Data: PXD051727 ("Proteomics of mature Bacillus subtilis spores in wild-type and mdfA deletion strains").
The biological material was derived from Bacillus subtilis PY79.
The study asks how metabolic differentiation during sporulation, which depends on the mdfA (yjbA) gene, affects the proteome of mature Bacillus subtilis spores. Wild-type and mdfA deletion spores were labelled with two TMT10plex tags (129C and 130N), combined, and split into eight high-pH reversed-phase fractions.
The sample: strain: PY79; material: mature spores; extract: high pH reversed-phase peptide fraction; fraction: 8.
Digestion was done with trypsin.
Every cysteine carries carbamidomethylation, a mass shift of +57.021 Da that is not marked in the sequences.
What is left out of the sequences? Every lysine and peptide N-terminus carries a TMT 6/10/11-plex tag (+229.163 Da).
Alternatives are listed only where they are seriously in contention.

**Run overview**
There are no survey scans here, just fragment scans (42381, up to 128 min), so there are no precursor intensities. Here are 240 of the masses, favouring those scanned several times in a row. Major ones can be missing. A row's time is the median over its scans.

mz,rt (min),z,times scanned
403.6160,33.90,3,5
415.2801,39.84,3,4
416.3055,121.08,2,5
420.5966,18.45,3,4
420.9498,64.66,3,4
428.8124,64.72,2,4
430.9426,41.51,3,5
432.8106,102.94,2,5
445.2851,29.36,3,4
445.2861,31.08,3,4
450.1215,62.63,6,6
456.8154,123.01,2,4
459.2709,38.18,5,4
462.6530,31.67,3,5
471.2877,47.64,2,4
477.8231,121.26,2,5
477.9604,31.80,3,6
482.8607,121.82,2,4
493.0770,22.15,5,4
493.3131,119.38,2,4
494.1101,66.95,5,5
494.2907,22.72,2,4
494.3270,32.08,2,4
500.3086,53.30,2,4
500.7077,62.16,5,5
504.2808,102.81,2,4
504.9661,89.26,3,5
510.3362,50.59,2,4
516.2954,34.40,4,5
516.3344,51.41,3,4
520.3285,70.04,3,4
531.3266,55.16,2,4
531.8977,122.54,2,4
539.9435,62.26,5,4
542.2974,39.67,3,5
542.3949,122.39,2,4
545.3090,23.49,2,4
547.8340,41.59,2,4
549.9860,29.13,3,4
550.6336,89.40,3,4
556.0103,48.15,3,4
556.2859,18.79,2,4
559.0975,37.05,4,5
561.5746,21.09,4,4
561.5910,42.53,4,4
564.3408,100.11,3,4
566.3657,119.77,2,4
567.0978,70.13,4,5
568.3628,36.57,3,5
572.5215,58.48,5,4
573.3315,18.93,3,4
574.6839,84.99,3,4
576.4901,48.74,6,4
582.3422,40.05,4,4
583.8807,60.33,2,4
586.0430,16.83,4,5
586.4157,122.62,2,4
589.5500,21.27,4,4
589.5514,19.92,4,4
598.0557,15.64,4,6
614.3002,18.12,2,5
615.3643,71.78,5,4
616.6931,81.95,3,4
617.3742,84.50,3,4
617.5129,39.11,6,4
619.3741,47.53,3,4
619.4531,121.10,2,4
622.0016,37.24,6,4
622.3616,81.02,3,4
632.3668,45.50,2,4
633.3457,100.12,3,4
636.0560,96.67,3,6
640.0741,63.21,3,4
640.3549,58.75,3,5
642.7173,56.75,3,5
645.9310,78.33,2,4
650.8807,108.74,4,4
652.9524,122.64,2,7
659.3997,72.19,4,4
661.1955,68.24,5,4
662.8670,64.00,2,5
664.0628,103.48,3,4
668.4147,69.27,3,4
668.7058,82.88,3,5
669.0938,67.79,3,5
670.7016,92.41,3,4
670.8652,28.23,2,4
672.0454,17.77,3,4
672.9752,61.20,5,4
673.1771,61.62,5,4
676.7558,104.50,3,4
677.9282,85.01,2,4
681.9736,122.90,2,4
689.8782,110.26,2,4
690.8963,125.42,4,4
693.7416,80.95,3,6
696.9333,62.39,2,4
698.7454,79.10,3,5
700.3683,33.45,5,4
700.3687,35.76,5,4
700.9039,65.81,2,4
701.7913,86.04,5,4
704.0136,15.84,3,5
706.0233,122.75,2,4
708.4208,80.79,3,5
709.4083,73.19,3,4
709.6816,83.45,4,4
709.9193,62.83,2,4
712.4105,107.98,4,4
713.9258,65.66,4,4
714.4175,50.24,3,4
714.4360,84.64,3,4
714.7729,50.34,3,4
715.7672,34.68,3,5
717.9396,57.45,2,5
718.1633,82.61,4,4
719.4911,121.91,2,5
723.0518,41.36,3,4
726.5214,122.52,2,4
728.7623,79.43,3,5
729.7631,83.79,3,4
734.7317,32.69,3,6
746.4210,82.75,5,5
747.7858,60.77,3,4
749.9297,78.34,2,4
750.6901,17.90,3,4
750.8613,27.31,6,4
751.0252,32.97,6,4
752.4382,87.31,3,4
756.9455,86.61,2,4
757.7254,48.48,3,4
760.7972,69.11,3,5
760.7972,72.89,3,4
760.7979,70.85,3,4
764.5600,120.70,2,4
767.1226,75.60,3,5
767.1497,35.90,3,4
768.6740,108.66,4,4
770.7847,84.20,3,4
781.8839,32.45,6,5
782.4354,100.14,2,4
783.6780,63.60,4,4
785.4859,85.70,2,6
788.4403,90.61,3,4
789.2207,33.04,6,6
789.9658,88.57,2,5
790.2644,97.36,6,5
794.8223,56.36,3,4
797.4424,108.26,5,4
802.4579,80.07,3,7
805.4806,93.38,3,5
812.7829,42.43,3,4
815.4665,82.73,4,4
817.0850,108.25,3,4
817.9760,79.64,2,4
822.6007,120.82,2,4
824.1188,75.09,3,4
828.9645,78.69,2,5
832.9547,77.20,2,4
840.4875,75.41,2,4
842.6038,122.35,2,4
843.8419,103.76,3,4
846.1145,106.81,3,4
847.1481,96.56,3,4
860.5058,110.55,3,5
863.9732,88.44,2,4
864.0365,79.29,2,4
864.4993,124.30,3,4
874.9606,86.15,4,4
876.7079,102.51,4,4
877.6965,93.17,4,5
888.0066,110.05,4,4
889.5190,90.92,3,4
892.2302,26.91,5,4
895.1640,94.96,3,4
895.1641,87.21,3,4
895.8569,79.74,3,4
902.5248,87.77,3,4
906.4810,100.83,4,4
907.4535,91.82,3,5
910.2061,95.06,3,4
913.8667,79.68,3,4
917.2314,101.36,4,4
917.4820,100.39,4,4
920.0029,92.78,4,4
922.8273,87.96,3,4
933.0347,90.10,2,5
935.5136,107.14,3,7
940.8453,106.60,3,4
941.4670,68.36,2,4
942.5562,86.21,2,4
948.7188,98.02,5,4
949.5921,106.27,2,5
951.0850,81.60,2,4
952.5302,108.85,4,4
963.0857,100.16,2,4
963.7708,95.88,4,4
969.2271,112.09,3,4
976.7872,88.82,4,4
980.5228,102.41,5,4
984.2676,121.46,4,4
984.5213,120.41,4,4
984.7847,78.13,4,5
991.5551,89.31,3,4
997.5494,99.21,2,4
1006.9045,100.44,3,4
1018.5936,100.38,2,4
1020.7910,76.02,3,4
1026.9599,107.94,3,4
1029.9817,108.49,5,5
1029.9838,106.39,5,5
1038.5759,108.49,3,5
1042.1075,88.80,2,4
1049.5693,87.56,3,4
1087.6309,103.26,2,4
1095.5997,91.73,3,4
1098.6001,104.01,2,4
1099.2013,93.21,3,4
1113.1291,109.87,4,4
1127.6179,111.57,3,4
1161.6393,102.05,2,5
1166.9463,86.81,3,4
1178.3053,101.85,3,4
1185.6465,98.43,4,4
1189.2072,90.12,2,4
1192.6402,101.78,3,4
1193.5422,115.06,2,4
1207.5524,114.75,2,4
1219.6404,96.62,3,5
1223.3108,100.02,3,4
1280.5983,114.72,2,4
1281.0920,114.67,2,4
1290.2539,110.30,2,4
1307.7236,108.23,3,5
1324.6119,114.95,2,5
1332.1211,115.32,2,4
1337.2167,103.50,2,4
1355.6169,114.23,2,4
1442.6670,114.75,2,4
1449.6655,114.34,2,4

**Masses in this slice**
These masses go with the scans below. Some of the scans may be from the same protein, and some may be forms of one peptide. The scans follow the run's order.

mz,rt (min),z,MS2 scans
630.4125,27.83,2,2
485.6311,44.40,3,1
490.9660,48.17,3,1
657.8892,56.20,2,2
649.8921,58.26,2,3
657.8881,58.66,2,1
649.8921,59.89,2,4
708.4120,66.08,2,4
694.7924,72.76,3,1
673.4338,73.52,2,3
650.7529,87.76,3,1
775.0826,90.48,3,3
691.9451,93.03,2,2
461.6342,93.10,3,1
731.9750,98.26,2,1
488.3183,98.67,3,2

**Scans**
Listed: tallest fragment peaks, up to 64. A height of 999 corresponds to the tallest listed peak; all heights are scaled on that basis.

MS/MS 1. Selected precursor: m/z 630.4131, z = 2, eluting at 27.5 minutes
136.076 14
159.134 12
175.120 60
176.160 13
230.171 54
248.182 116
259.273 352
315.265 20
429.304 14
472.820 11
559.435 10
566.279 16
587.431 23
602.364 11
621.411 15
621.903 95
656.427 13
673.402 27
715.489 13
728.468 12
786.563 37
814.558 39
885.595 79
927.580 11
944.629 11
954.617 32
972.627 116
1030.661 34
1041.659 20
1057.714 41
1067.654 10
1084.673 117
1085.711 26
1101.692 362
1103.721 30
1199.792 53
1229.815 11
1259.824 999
ID: KAGVASLR
Confidence: firm
Other contenders: -
Protein: ATP synthase subunit delta (atpH, P37811)
Explained peaks:
| m/z | ion |
|---|---|
| 175.12 | y1 |
| 230.17 | tag ion |
| 559.44 | a1 |
| 587.43 | b1 |
| 602.36 | y6 |
| 621.41 | precursor-H2O++ |
| 621.90 | precursor-NH3++ |
| 673.40 | y7 |
| 715.49 | b3 |
| 786.56 | a4 |
| 814.56 | b4 |
| 885.60 | b5 |
| 944.63 | a6 |
| 954.62 | b6-H2O |
| 972.63 | b6 |
| 1057.71 | a7 |
| 1085.71 | b7 |
| 1259.82 | precursor |

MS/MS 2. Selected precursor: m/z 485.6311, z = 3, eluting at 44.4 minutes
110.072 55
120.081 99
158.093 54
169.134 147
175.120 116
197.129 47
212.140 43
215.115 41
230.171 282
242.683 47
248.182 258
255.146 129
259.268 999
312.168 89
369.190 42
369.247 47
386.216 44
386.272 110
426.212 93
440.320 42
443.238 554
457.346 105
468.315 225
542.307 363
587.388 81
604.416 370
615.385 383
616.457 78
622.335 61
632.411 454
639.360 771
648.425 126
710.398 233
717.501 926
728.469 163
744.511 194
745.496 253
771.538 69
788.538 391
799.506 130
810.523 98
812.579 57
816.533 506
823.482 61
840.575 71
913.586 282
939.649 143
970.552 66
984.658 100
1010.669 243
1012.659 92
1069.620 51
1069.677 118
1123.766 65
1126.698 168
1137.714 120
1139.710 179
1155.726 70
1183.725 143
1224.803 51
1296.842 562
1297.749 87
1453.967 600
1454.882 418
ID: RVFIAPVGGGPR
Confidence: firm
Other contenders: -
Protein: Uncharacterized protein YodI (yodI, O34654)
Explained peaks:
| m/z | ion |
|---|---|
| 120.08 | imm(F) |
| 158.09 | y1-NH3 |
| 169.13 | internal-PV-CO |
| 175.12 | y1 |
| 197.13 | internal-PV |
| 230.17 | tag ion |
| 255.15 | y2-NH3 |
| 312.17 | y3-NH3 |
| 369.19 | y4-NH3 |
| 386.22 | y4 |
| 386.27 | b1 |
| 426.21 | y5-NH3 |
| 443.24 | y5 |
| 457.35 | a2 |
| 468.32 | b2-NH3 |
| 542.31 | y6 |
| 604.42 | a3 |
| 615.39 | b3-NH3 |
| 622.34 | y7-NH3 |
| 632.41 | b3 |
| 639.36 | y7 |
| 710.40 | y8 |
| 717.50 | a4 |
| 728.47 | b4-NH3 |
| 745.50 | b4 |
| 788.54 | a5 |
| 799.51 | b5-NH3 |
| 816.53 | b5 |
| 823.48 | y9 |
| 913.59 | b6 |
| 970.55 | y10 |
| 984.66 | a7 |
| 1012.66 | b7 |
| 1069.62 | y11 |
| 1069.68 | b8 |
| 1126.70 | b9 |
| 1155.73 | a10 |
| 1183.73 | b10 |
| 1454.88 | precursor |

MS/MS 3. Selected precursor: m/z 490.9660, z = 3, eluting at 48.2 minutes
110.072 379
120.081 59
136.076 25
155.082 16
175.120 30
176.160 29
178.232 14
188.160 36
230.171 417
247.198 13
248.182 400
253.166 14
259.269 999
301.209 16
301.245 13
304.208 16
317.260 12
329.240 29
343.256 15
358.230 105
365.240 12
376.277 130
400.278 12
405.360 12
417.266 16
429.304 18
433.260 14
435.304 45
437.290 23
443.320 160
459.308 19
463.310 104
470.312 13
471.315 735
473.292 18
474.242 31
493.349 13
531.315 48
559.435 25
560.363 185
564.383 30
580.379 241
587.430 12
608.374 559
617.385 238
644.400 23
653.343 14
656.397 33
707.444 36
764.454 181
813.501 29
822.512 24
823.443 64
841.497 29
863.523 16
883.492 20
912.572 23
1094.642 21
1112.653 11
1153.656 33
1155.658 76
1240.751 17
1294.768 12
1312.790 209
ID: AGLHVFGPSK
Confidence: firm
Other contenders: -
Protein: Phosphoribosylamine--glycine ligase (purD, P12039)
Explained peaks:
| m/z | ion |
|---|---|
| 110.07 | imm(H) |
| 120.08 | imm(F) |
| 155.08 | internal-GP |
| 230.17 | tag ion |
| 301.21 | b1 |
| 358.23 | b2 |
| 376.28 | y1 |
| 443.32 | a3 |
| 463.31 | y2 |
| 471.32 | b3 |
| 560.36 | y3 |
| 580.38 | a4 |
| 608.37 | b4 |
| 617.39 | y4 |
| 707.44 | b5 |
| 764.45 | y5 |
| 863.52 | y6 |
| 1153.66 | y9-NH3 |

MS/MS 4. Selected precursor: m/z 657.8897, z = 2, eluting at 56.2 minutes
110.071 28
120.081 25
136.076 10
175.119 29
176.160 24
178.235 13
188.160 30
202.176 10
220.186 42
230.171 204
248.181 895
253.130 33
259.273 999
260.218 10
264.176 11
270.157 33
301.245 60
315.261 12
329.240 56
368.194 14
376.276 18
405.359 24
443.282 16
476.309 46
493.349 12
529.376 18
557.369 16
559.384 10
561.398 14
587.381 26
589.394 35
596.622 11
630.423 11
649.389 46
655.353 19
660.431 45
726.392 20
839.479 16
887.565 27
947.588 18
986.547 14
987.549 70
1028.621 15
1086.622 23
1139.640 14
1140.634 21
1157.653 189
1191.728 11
ID: VFIAPVGGGP[Oxidation]R
Confidence: speculative
Other contenders: VFIAP[Oxidation]VGGGPR, speculative
These differ only in where the modification sits.
Protein: Uncharacterized protein YodI (yodI, O34654), if the peptide is right
Explained peaks (top candidate):
| m/z | ion |
|---|---|
| 120.08 | imm(F) |
| 175.12 | y1 |
| 230.17 | tag ion |
| 270.16 | y2-H2O |
| 301.25 | a1 |
| 329.24 | b1 |
| 476.31 | b2 |
| 561.40 | a3 |
| 589.39 | b3 |
| 655.35 | y7 |
| 660.43 | b4 |
| 726.39 | y8 |
| 839.48 | y9 |
| 986.55 | y10 |

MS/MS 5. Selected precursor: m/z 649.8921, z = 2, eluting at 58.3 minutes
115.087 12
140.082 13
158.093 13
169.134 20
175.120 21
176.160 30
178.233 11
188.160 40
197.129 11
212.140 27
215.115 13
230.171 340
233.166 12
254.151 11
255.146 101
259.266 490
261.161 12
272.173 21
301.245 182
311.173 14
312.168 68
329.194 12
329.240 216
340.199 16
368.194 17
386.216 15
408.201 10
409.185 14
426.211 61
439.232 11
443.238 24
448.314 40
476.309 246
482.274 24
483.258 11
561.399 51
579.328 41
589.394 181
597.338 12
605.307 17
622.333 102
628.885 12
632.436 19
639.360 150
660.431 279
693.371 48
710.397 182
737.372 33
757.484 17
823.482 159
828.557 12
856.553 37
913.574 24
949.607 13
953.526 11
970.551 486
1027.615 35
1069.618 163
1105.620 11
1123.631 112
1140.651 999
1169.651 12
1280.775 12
Relative to scan 2, this peptide measures about 156.10 Da lighter. Recurring here: that scan's y1, y4, y5, y7, y8, y9 and y10. Shifted by that mass: scan 2's b3 to 476.31 (b2 here), b4 to 589.39 (b3 here), b5 to 660.43 (b4 here), b6 to 757.48 (b5 here), b7 to 856.55 (b6 here).
ID: VFIAPVGGGPR
Confidence: firm
Other contenders: -
Protein: Uncharacterized protein YodI (yodI, O34654)
Explained peaks:
| m/z | ion |
|---|---|
| 158.09 | y1-NH3 |
| 169.13 | internal-PV-CO |
| 175.12 | y1 |
| 197.13 | internal-PV |
| 230.17 | tag ion |
| 233.17 | internal-FI-CO |
| 254.15 | internal-PVG |
| 255.15 | y2-NH3 |
| 261.16 | internal-FI |
| 272.17 | y2 |
| 301.25 | a1 |
| 311.17 | internal-PVGG |
| 312.17 | y3-NH3 |
| 329.19 | y3 |
| 329.24 | b1 |
| 368.19 | internal-PVGGG |
| 386.22 | y4 |
| 426.21 | y5-NH3 |
| 443.24 | y5 |
| 448.31 | a2 |
| 476.31 | b2 |
| 561.40 | a3 |
| 589.39 | b3 |
| 622.33 | y7-NH3 |
| 632.44 | a4 |
| 639.36 | y7 |
| 660.43 | b4 |
| 693.37 | y8-NH3 |
| 710.40 | y8 |
| 757.48 | b5 |
| 823.48 | y9 |
| 828.56 | a6 |
| 856.55 | b6 |
| 913.57 | b7 |
| 953.53 | y10-NH3 |
| 970.55 | y10 |
| 1027.62 | b9 |

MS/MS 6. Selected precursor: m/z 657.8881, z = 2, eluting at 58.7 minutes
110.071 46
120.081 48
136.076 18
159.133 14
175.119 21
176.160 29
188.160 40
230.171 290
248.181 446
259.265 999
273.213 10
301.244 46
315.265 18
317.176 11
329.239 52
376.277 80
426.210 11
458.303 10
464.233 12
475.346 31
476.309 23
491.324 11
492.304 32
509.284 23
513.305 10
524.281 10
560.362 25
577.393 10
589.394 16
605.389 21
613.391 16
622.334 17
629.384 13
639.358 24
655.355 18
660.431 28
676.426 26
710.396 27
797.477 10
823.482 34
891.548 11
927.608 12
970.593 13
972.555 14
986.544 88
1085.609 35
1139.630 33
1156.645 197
ID: unidentified

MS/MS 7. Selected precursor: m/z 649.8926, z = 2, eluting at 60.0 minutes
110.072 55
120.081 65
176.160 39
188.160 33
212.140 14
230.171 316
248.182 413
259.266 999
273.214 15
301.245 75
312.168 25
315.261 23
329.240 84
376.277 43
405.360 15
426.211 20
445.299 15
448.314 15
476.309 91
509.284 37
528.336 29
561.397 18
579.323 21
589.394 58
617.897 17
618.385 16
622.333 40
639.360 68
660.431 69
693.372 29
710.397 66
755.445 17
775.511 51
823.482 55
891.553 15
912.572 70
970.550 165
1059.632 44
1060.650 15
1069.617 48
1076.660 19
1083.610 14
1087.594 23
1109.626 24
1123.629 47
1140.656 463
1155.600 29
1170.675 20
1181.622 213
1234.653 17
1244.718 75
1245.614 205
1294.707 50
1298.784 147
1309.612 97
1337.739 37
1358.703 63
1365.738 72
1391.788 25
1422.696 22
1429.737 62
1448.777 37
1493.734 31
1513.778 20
The same precursor as scan 5, but 2 min later. Shared peaks include scan 5's b1, b2, b3, b4, y7, y8, y9 and y10.
ID: VFIAPVGGGPR
Confidence: good
Other contenders: -
Protein: Uncharacterized protein YodI (yodI, O34654)
Explained peaks:
| m/z | ion |
|---|---|
| 120.08 | imm(F) |
| 230.17 | tag ion |
| 301.25 | a1 |
| 312.17 | y3-NH3 |
| 329.24 | b1 |
| 426.21 | y5-NH3 |
| 448.31 | a2 |
| 476.31 | b2 |
| 561.40 | a3 |
| 589.39 | b3 |
| 622.33 | y7-NH3 |
| 639.36 | y7 |
| 660.43 | b4 |
| 693.37 | y8-NH3 |
| 710.40 | y8 |
| 823.48 | y9 |
| 970.55 | y10 |
| 1298.78 | precursor |

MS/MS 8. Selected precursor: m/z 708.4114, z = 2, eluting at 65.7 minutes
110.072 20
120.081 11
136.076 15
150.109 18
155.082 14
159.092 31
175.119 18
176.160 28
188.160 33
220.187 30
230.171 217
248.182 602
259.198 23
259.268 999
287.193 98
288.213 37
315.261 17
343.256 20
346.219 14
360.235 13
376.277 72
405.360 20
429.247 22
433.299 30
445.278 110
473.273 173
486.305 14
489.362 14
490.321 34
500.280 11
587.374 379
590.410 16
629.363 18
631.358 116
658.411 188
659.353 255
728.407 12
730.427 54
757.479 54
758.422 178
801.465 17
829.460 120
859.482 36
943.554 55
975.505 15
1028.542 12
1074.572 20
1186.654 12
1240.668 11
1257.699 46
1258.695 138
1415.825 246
ID: GWWVAPGGK
Confidence: firm
Other contenders: -
Protein: Uncharacterized Nudix hydrolase YvcI (yvcI, O06972)
Explained peaks:
| m/z | ion |
|---|---|
| 155.08 | internal-PG |
| 159.09 | imm(W) |
| 230.17 | tag ion |
| 259.20 | a1 |
| 287.19 | b1 |
| 376.28 | y1 |
| 433.30 | y2 |
| 445.28 | a2 |
| 473.27 | b2 |
| 490.32 | y3 |
| 587.37 | y4 |
| 631.36 | a3 |
| 658.41 | y5 |
| 659.35 | b3 |
| 730.43 | a4 |
| 757.48 | y6 |
| 758.42 | b4 |
| 801.47 | a5 |
| 829.46 | b5 |
| 943.55 | y7 |
| 1415.83 | precursor |

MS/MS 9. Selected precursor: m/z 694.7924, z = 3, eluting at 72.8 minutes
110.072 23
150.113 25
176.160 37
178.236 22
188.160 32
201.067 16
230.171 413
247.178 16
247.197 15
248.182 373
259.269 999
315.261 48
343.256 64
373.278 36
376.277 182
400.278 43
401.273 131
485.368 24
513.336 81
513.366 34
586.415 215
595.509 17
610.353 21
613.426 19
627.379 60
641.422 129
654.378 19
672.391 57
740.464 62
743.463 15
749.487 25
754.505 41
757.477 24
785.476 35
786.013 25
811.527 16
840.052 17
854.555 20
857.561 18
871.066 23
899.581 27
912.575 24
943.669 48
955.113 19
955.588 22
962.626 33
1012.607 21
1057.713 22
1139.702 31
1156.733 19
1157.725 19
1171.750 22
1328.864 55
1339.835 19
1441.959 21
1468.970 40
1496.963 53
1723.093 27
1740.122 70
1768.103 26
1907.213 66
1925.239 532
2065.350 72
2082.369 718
ID: IGLQIGTLNKPIK
Confidence: firm
Other contenders: -
Protein: GTP cyclohydrolase 1 type 2 homolog (yqfO, P54472)
Explained peaks:
| m/z | ion |
|---|---|
| 230.17 | tag ion |
| 315.26 | a1 |
| 343.26 | b1 |
| 376.28 | y1 |
| 400.28 | b2 |
| 485.37 | a3 |
| 513.37 | b3 |
| 586.42 | y3 |
| 613.43 | a4 |
| 641.42 | b4 |
| 740.46 | b10-NH3++ |
| 754.51 | b5 |
| 811.53 | b6 |
| 912.58 | b7 |
| 943.67 | y4 |
| 1057.71 | y5 |
| 1139.70 | b9 |
| 1328.86 | y8 |
| 1441.96 | y9 |
| 1468.97 | a10 |
| 1496.96 | b10 |
| 1723.09 | y12-NH3 |
| 1740.12 | y12 |
| 2082.37 | precursor |

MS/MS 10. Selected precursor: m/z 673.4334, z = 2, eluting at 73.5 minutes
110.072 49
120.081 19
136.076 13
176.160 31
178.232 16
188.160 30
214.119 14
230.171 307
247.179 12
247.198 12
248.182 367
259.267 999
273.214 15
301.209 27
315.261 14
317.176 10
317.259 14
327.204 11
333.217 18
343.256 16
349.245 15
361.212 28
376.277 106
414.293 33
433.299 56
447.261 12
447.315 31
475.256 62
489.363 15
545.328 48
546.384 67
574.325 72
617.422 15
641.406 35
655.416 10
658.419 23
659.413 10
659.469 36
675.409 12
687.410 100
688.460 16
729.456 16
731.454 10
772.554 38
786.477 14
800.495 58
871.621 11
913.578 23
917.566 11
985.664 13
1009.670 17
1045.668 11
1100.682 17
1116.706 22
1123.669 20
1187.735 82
ID: MNVLIIGK
Confidence: firm
Other contenders: -
Protein: Phosphoribosylamine--glycine ligase (purD, P12039)
Explained peaks:
| m/z | ion |
|---|---|
| 230.17 | tag ion |
| 327.20 | internal-NVL |
| 333.22 | a1 |
| 361.21 | b1 |
| 376.28 | y1 |
| 433.30 | y2 |
| 447.26 | a2 |
| 475.26 | b2 |
| 546.38 | y3 |
| 574.33 | b3 |
| 659.41 | a4 |
| 659.47 | y4 |
| 687.41 | b4 |
| 772.55 | y5 |
| 800.50 | b5 |
| 871.62 | y6 |
| 913.58 | b6 |
| 985.66 | y7 |

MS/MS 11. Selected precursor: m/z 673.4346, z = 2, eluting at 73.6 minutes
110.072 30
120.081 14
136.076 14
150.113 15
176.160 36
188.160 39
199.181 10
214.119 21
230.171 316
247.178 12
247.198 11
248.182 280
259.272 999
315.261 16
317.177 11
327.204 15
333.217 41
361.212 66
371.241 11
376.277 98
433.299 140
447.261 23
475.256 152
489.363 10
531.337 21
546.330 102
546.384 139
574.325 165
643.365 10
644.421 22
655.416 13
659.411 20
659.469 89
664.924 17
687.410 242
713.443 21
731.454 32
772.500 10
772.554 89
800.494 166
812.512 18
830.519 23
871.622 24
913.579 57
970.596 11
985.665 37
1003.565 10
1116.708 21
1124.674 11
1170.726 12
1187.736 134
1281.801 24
The same precursor as scan 10 and at about the same time. Shared peaks include that scan's b6, y1, y2, y3, y4, y5, y6 and y7.
ID: MNVLIIGK
Confidence: firm
Other contenders: -
Protein: Phosphoribosylamine--glycine ligase (purD, P12039)
Explained peaks:
| m/z | ion |
|---|---|
| 214.12 | internal-NV |
| 230.17 | tag ion |
| 327.20 | internal-NVL |
| 333.22 | a1 |
| 361.21 | b1 |
| 376.28 | y1 |
| 433.30 | y2 |
| 447.26 | a2 |
| 475.26 | b2 |
| 546.33 | a3 |
| 546.38 | y3 |
| 574.33 | b3 |
| 659.41 | a4 |
| 659.47 | y4 |
| 664.92 | precursor-NH3++ |
| 687.41 | b4 |
| 772.50 | a5 |
| 772.55 | y5 |
| 800.49 | b5 |
| 871.62 | y6 |
| 913.58 | b6 |
| 970.60 | b7 |
| 985.67 | y7 |

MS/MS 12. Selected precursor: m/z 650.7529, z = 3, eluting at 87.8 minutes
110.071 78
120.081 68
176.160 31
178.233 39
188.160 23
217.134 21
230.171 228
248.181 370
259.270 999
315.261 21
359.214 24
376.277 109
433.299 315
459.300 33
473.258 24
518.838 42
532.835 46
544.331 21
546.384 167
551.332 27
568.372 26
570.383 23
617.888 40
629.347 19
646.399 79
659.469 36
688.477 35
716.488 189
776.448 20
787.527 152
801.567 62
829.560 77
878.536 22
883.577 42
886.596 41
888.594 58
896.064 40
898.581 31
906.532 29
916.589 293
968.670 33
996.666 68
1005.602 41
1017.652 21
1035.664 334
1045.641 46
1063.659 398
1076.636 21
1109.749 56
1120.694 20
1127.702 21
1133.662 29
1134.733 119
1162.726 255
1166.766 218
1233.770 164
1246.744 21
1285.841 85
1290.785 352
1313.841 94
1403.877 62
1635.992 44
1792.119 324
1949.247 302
ID: EKLSFVAGLIGK as its M+1 isotope
Confidence: firm
Other contenders: -
Protein: ComE operon protein 2 (comEB, P32393)
Explained peaks:
| m/z | ion |
|---|---|
| 120.08 | imm(F) |
| 230.17 | tag ion |
| 359.21 | b1 |
| 376.28 | y1 |
| 433.30 | y2 |
| 546.38 | y3 |
| 659.47 | y4 |
| 688.48 | a2 |
| 716.49 | y5 |
| 787.53 | y6 |
| 801.57 | a3 |
| 829.56 | b3 |
| 886.60 | y7 |
| 888.59 | a4 |
| 898.58 | b4-H2O |
| 916.59 | b4 |
| 1035.66 | a5 |
| 1045.64 | b5-H2O |
| 1063.66 | b5 |
| 1120.69 | y9 |
| 1134.73 | a6 |
| 1162.73 | b6 |
| 1233.77 | b7 |
| 1290.79 | b8 |
| 1403.88 | b9 |
| 1949.25 | precursor |

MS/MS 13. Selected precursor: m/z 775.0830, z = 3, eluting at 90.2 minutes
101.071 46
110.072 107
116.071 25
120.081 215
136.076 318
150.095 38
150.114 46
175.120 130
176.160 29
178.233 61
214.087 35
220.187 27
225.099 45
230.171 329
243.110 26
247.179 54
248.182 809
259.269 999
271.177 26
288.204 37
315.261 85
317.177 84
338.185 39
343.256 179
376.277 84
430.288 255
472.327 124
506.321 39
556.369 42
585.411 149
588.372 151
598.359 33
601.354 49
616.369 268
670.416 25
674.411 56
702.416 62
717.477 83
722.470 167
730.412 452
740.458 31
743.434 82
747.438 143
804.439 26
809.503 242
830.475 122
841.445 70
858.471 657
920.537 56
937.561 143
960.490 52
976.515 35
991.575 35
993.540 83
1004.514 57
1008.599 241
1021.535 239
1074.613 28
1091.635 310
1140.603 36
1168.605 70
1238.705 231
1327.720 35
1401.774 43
ID: ISWNQYFM[Oxidation]AQSHLLALR
Confidence: good
Other contenders: -
Protein: ComE operon protein 2 (comEB, P32393)
Explained peaks:
| m/z | ion |
|---|---|
| 101.07 | imm(Q) |
| 110.07 | imm(H) |
| 120.08 | imm(F) |
| 136.08 | imm(Y) |
| 175.12 | y1 |
| 225.10 | internal-SH |
| 230.17 | tag ion |
| 243.11 | internal-NQ |
| 271.18 | y2-NH3 |
| 288.20 | y2 |
| 315.26 | a1 |
| 338.19 | internal-SHL |
| 343.26 | b1 |
| 430.29 | b2 |
| 472.33 | y4 |
| 585.41 | y5 |
| 588.37 | a3 |
| 598.36 | b3-H2O |
| 616.37 | b3 |
| 702.42 | a4 |
| 722.47 | y6 |
| 730.41 | b4 |
| 809.50 | y7 |
| 830.48 | a5 |
| 841.45 | b5-NH3 |
| 858.47 | b5 |
| 920.54 | y8-NH3 |
| 937.56 | y8 |
| 991.58 | y9-NH3 |
| 993.54 | a6 |
| 1004.51 | b6-NH3 |
| 1008.60 | y9 |
| 1021.54 | b6 |
| 1091.64 | y10-CH4SO |
| 1140.60 | a7 |
| 1168.61 | b7 |
| 1238.71 | y11-CH4SO |
| 1401.77 | y12-CH4SO |

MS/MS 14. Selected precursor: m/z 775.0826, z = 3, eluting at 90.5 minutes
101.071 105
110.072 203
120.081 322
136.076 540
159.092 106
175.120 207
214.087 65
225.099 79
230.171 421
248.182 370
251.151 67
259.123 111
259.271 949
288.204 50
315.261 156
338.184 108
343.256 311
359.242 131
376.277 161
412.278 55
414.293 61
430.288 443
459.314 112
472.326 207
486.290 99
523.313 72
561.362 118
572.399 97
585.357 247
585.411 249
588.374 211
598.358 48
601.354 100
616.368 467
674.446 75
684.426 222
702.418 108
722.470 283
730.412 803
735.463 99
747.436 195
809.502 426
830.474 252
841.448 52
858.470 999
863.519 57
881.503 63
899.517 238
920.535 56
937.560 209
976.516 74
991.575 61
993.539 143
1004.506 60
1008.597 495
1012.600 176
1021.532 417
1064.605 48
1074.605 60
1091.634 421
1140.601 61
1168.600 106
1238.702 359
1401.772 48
Same precursor as scan 13 and at about the same time. Shared peaks include scan 13's y1, y2, y4, y5, y6, y7, y8 and y9.
ID: ISWNQYFM[Oxidation]AQSHLLALR
Confidence: good
Other contenders: -
Protein: ComE operon protein 2 (comEB, P32393)
Explained peaks:
| m/z | ion |
|---|---|
| 101.07 | imm(Q) |
| 110.07 | imm(H) |
| 120.08 | imm(F) |
| 136.08 | imm(Y) |
| 159.09 | imm(W) |
| 175.12 | y1 |
| 225.10 | internal-SH |
| 230.17 | tag ion |
| 251.15 | internal-HL |
| 288.20 | y2 |
| 315.26 | a1 |
| 338.18 | internal-SHL |
| 343.26 | b1 |
| 359.24 | y3 |
| 412.28 | b2-H2O |
| 430.29 | b2 |
| 472.33 | y4 |
| 585.41 | y5 |
| 588.37 | a3 |
| 598.36 | b3-H2O |
| 616.37 | b3 |
| 702.42 | a4 |
| 722.47 | y6 |
| 730.41 | b4 |
| 809.50 | y7 |
| 830.47 | a5 |
| 841.45 | b5-NH3 |
| 858.47 | b5 |
| 920.54 | y8-NH3 |
| 937.56 | y8 |
| 991.58 | y9-NH3 |
| 993.54 | a6 |
| 1004.51 | b6-NH3 |
| 1008.60 | y9 |
| 1021.53 | b6 |
| 1091.63 | y10-CH4SO |
| 1140.60 | a7 |
| 1168.60 | b7 |
| 1238.70 | y11-CH4SO |
| 1401.77 | y12-CH4SO |
Probable second peptide in the scan: QQVVSQLVQGVQYLM[Oxidation]K (3+, m/z 774.77): y1 376.28, b2 486.29, y2 523.31, b3 585.36, b4 684.43, b6 899.52, b7 1012.60

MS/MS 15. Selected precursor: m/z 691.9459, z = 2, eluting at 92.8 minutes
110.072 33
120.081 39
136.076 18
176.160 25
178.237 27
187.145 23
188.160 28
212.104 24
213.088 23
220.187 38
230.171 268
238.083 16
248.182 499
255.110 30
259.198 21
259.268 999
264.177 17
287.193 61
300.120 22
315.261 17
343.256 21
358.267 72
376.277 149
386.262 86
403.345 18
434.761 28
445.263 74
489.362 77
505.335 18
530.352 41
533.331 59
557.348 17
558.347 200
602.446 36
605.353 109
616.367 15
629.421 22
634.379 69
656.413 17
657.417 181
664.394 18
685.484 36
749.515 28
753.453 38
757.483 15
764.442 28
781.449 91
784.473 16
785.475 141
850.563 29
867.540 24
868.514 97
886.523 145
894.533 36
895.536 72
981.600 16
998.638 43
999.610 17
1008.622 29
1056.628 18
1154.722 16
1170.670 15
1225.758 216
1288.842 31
ID: GVFTFIIK
Confidence: firm
Other contenders: -
Protein: Uncharacterized Nudix hydrolase YvcI (yvcI, O06972)
Explained peaks:
| m/z | ion |
|---|---|
| 120.08 | imm(F) |
| 230.17 | tag ion |
| 259.20 | a1 |
| 287.19 | b1 |
| 358.27 | a2 |
| 376.28 | y1 |
| 386.26 | b2 |
| 489.36 | y2 |
| 505.34 | a3 |
| 533.33 | b3 |
| 602.45 | y3 |
| 616.37 | b4-H2O |
| 634.38 | b4 |
| 749.52 | y4 |
| 753.45 | a5 |
| 781.45 | b5 |
| 850.56 | y5 |
| 894.53 | b6 |

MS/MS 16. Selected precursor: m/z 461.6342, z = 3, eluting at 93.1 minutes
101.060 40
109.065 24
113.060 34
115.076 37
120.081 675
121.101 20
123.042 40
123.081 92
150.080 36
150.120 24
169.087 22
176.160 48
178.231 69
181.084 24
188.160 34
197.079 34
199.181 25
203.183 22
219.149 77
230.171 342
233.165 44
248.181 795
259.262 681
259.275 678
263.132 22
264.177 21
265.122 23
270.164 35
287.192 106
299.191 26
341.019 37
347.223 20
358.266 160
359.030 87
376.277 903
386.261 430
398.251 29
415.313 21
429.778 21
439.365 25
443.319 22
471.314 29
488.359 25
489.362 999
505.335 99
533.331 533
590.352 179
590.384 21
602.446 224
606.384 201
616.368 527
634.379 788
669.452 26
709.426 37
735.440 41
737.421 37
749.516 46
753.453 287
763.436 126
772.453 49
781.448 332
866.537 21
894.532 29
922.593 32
Same neutral mass as scan 15, in a different charge state and at about the same time. The peaks in common include that scan's b3, b4, b5, b6, y1, y2, y3 and y4.
ID: GVFTFIIK
Confidence: good
Other contenders: -
Protein: Uncharacterized Nudix hydrolase YvcI (yvcI, O06972)
Explained peaks:
| m/z | ion |
|---|---|
| 120.08 | imm(F) |
| 230.17 | tag ion |
| 287.19 | b1 |
| 358.27 | a2 |
| 376.28 | y1 |
| 386.26 | b2 |
| 489.36 | y2 |
| 505.34 | a3 |
| 533.33 | b3 |
| 602.45 | y3 |
| 606.38 | a4 |
| 616.37 | b4-H2O |
| 634.38 | b4 |
| 749.52 | y4 |
| 753.45 | a5 |
| 763.44 | b5-H2O |
| 781.45 | b5 |
| 866.54 | a6 |
| 894.53 | b6 |

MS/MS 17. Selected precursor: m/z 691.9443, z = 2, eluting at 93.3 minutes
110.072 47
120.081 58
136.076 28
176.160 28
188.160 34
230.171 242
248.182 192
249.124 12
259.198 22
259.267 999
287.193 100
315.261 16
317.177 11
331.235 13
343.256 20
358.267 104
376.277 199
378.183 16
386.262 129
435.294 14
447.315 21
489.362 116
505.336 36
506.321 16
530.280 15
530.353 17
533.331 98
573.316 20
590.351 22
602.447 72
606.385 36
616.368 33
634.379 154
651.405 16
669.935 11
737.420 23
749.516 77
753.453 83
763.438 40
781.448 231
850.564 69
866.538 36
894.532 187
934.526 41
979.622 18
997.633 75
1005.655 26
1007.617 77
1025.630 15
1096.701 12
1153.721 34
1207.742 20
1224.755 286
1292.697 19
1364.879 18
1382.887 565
Same precursor as scan 15. The peaks in common include scan 15's b4, b5, b6, y1, y2, y3, y4 and y5.
ID: GVFTFIIK
Confidence: firm
Other contenders: -
Protein: Uncharacterized Nudix hydrolase YvcI (yvcI, O06972)
Explained peaks:
| m/z | ion |
|---|---|
| 120.08 | imm(F) |
| 230.17 | tag ion |
| 259.20 | a1 |
| 287.19 | b1 |
| 358.27 | a2 |
| 376.28 | y1 |
| 386.26 | b2 |
| 489.36 | y2 |
| 505.34 | a3 |
| 533.33 | b3 |
| 602.45 | y3 |
| 606.39 | a4 |
| 616.37 | b4-H2O |
| 634.38 | b4 |
| 749.52 | y4 |
| 753.45 | a5 |
| 763.44 | b5-H2O |
| 781.45 | b5 |
| 850.56 | y5 |
| 866.54 | a6 |
| 894.53 | b6 |
| 979.62 | y6-H2O |
| 997.63 | y6 |
| 1007.62 | b7 |
| 1096.70 | y7 |
| 1382.89 | precursor |

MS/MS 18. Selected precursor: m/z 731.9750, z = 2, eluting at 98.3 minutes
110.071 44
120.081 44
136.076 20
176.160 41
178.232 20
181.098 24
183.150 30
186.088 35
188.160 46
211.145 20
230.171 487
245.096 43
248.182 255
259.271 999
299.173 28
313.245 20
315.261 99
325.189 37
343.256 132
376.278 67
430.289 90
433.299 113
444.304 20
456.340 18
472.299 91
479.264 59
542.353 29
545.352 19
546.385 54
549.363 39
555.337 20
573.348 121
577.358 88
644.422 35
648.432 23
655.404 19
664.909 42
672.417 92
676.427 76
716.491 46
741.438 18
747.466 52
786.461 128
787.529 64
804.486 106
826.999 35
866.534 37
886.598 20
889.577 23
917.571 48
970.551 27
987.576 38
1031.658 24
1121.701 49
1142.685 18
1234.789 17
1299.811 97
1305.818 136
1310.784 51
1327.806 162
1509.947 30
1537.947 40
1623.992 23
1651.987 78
ID: LSFVAGLIGK
Confidence: firm
Other contenders: -
Protein: ComE operon protein 2 (comEB, P32393)
Explained peaks:
| m/z | ion |
|---|---|
| 120.08 | imm(F) |
| 230.17 | tag ion |
| 315.26 | a1 |
| 343.26 | b1 |
| 376.28 | y1 |
| 430.29 | b2 |
| 433.30 | y2 |
| 546.39 | y3 |
| 549.36 | a3 |
| 577.36 | b3 |
| 648.43 | a4 |
| 676.43 | b4 |
| 716.49 | y5 |
| 747.47 | b5 |
| 787.53 | y6 |
| 804.49 | b6 |
| 886.60 | y7 |
| 889.58 | a7 |
| 917.57 | b7 |

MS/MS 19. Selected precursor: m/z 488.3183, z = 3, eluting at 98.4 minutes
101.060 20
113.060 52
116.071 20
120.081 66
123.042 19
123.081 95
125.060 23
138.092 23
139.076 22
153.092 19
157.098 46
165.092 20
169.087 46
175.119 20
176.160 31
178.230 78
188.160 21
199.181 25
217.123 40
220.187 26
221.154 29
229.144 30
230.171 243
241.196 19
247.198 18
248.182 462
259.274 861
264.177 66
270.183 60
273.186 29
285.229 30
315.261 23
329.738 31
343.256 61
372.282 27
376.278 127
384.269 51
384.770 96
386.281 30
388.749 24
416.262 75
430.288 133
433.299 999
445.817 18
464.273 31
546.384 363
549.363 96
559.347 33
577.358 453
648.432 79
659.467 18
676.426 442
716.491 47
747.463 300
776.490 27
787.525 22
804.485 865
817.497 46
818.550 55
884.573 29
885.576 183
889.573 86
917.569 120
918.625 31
Same neutral mass as scan 18, in a different charge state and at about the same time. The peaks in common include scan 18's b5, b6, b7, y1, y2, y3, y5 and y6.
ID: LSFVAGLIGK
Confidence: firm
Other contenders: -
Protein: ComE operon protein 2 (comEB, P32393)
Explained peaks:
| m/z | ion |
|---|---|
| 120.08 | imm(F) |
| 230.17 | tag ion |
| 315.26 | a1 |
| 343.26 | b1 |
| 376.28 | y1 |
| 430.29 | b2 |
| 433.30 | y2 |
| 546.38 | y3 |
| 549.36 | a3 |
| 559.35 | b3-H2O |
| 577.36 | b3 |
| 648.43 | a4 |
| 659.47 | y4 |
| 676.43 | b4 |
| 716.49 | y5 |
| 747.46 | b5 |
| 776.49 | a6 |
| 787.53 | y6 |
| 804.49 | b6 |
| 889.57 | a7 |
| 917.57 | b7 |

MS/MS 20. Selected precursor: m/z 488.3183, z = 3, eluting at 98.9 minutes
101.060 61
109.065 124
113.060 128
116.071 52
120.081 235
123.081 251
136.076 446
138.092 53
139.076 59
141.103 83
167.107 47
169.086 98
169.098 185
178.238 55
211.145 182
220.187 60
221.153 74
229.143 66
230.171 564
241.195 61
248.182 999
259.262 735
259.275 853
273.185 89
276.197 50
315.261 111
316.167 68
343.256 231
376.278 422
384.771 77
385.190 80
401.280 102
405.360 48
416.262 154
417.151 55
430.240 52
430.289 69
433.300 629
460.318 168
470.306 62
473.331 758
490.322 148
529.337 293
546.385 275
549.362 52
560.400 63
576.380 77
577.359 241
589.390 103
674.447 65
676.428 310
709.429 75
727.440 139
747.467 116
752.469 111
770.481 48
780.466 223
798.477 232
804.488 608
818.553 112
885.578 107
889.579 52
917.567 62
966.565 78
Same precursor as scan 19. Shared peaks include that scan's b3, b4, b5, b6, b7, y1, y2 and y3.
ID: LSFVAGLIGK
Confidence: firm
Other contenders: -
Protein: ComE operon protein 2 (comEB, P32393)
Explained peaks:
| m/z | ion |
|---|---|
| 120.08 | imm(F) |
| 230.17 | tag ion |
| 315.26 | a1 |
| 343.26 | b1 |
| 376.28 | y1 |
| 430.29 | b2 |
| 433.30 | y2 |
| 546.39 | y3 |
| 549.36 | a3 |
| 577.36 | b3 |
| 676.43 | b4 |
| 747.47 | b5 |
| 804.49 | b6 |
| 889.58 | a7 |
| 917.57 | b7 |

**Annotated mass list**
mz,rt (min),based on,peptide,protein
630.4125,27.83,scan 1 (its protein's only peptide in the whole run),KAGVASLR,atpH (rests on one peptide)
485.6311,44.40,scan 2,RVFIAPVGGGPR,yodI
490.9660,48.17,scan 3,AGLHVFGPSK,purD
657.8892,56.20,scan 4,VFIAPVGGGP[Oxidation]R (only a guess),"yodI, if the peptide is right"
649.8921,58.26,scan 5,VFIAPVGGGPR,yodI
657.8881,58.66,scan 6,no label,-
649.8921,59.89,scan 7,VFIAPVGGGPR,yodI
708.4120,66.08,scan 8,GWWVAPGGK,yvcI
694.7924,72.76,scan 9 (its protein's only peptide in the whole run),IGLQIGTLNKPIK,yqfO (rests on one peptide)
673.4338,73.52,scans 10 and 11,MNVLIIGK,purD
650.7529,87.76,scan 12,EKLSFVAGLIGK as its M+1 isotope,comEB
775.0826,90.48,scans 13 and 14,ISWNQYFM[Oxidation]AQSHLLALR,comEB
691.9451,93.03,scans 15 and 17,GVFTFIIK,yvcI
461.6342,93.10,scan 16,GVFTFIIK,yvcI
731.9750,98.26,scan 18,LSFVAGLIGK,comEB
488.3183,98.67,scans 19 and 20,LSFVAGLIGK,comEB

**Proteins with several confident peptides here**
- Scans 2, 5 and 7: 2 peptides of Uncharacterized protein YodI (yodI, O34654). These scans cover residues 37-48 of its 83 residues. Scan 4 may belong here too.
- Scans 3, 10 and 11: 2 peptides of Phosphoribosylamine--glycine ligase (purD, P12039). These scans cover residues 1-8 and 85-94 of its 422 residues.
- Scans 8, 15, 16 and 17: 2 peptides of Uncharacterized Nudix hydrolase YvcI (yvcI, O06972). These scans cover residues 27-35 and 65-72 of its 158 residues.
- Scans 12, 13, 14, 18, 19 and 20: 3 peptides of ComE operon protein 2 (comEB, P32393). These scans cover residues 4-20 and 152-163 of its 189 residues.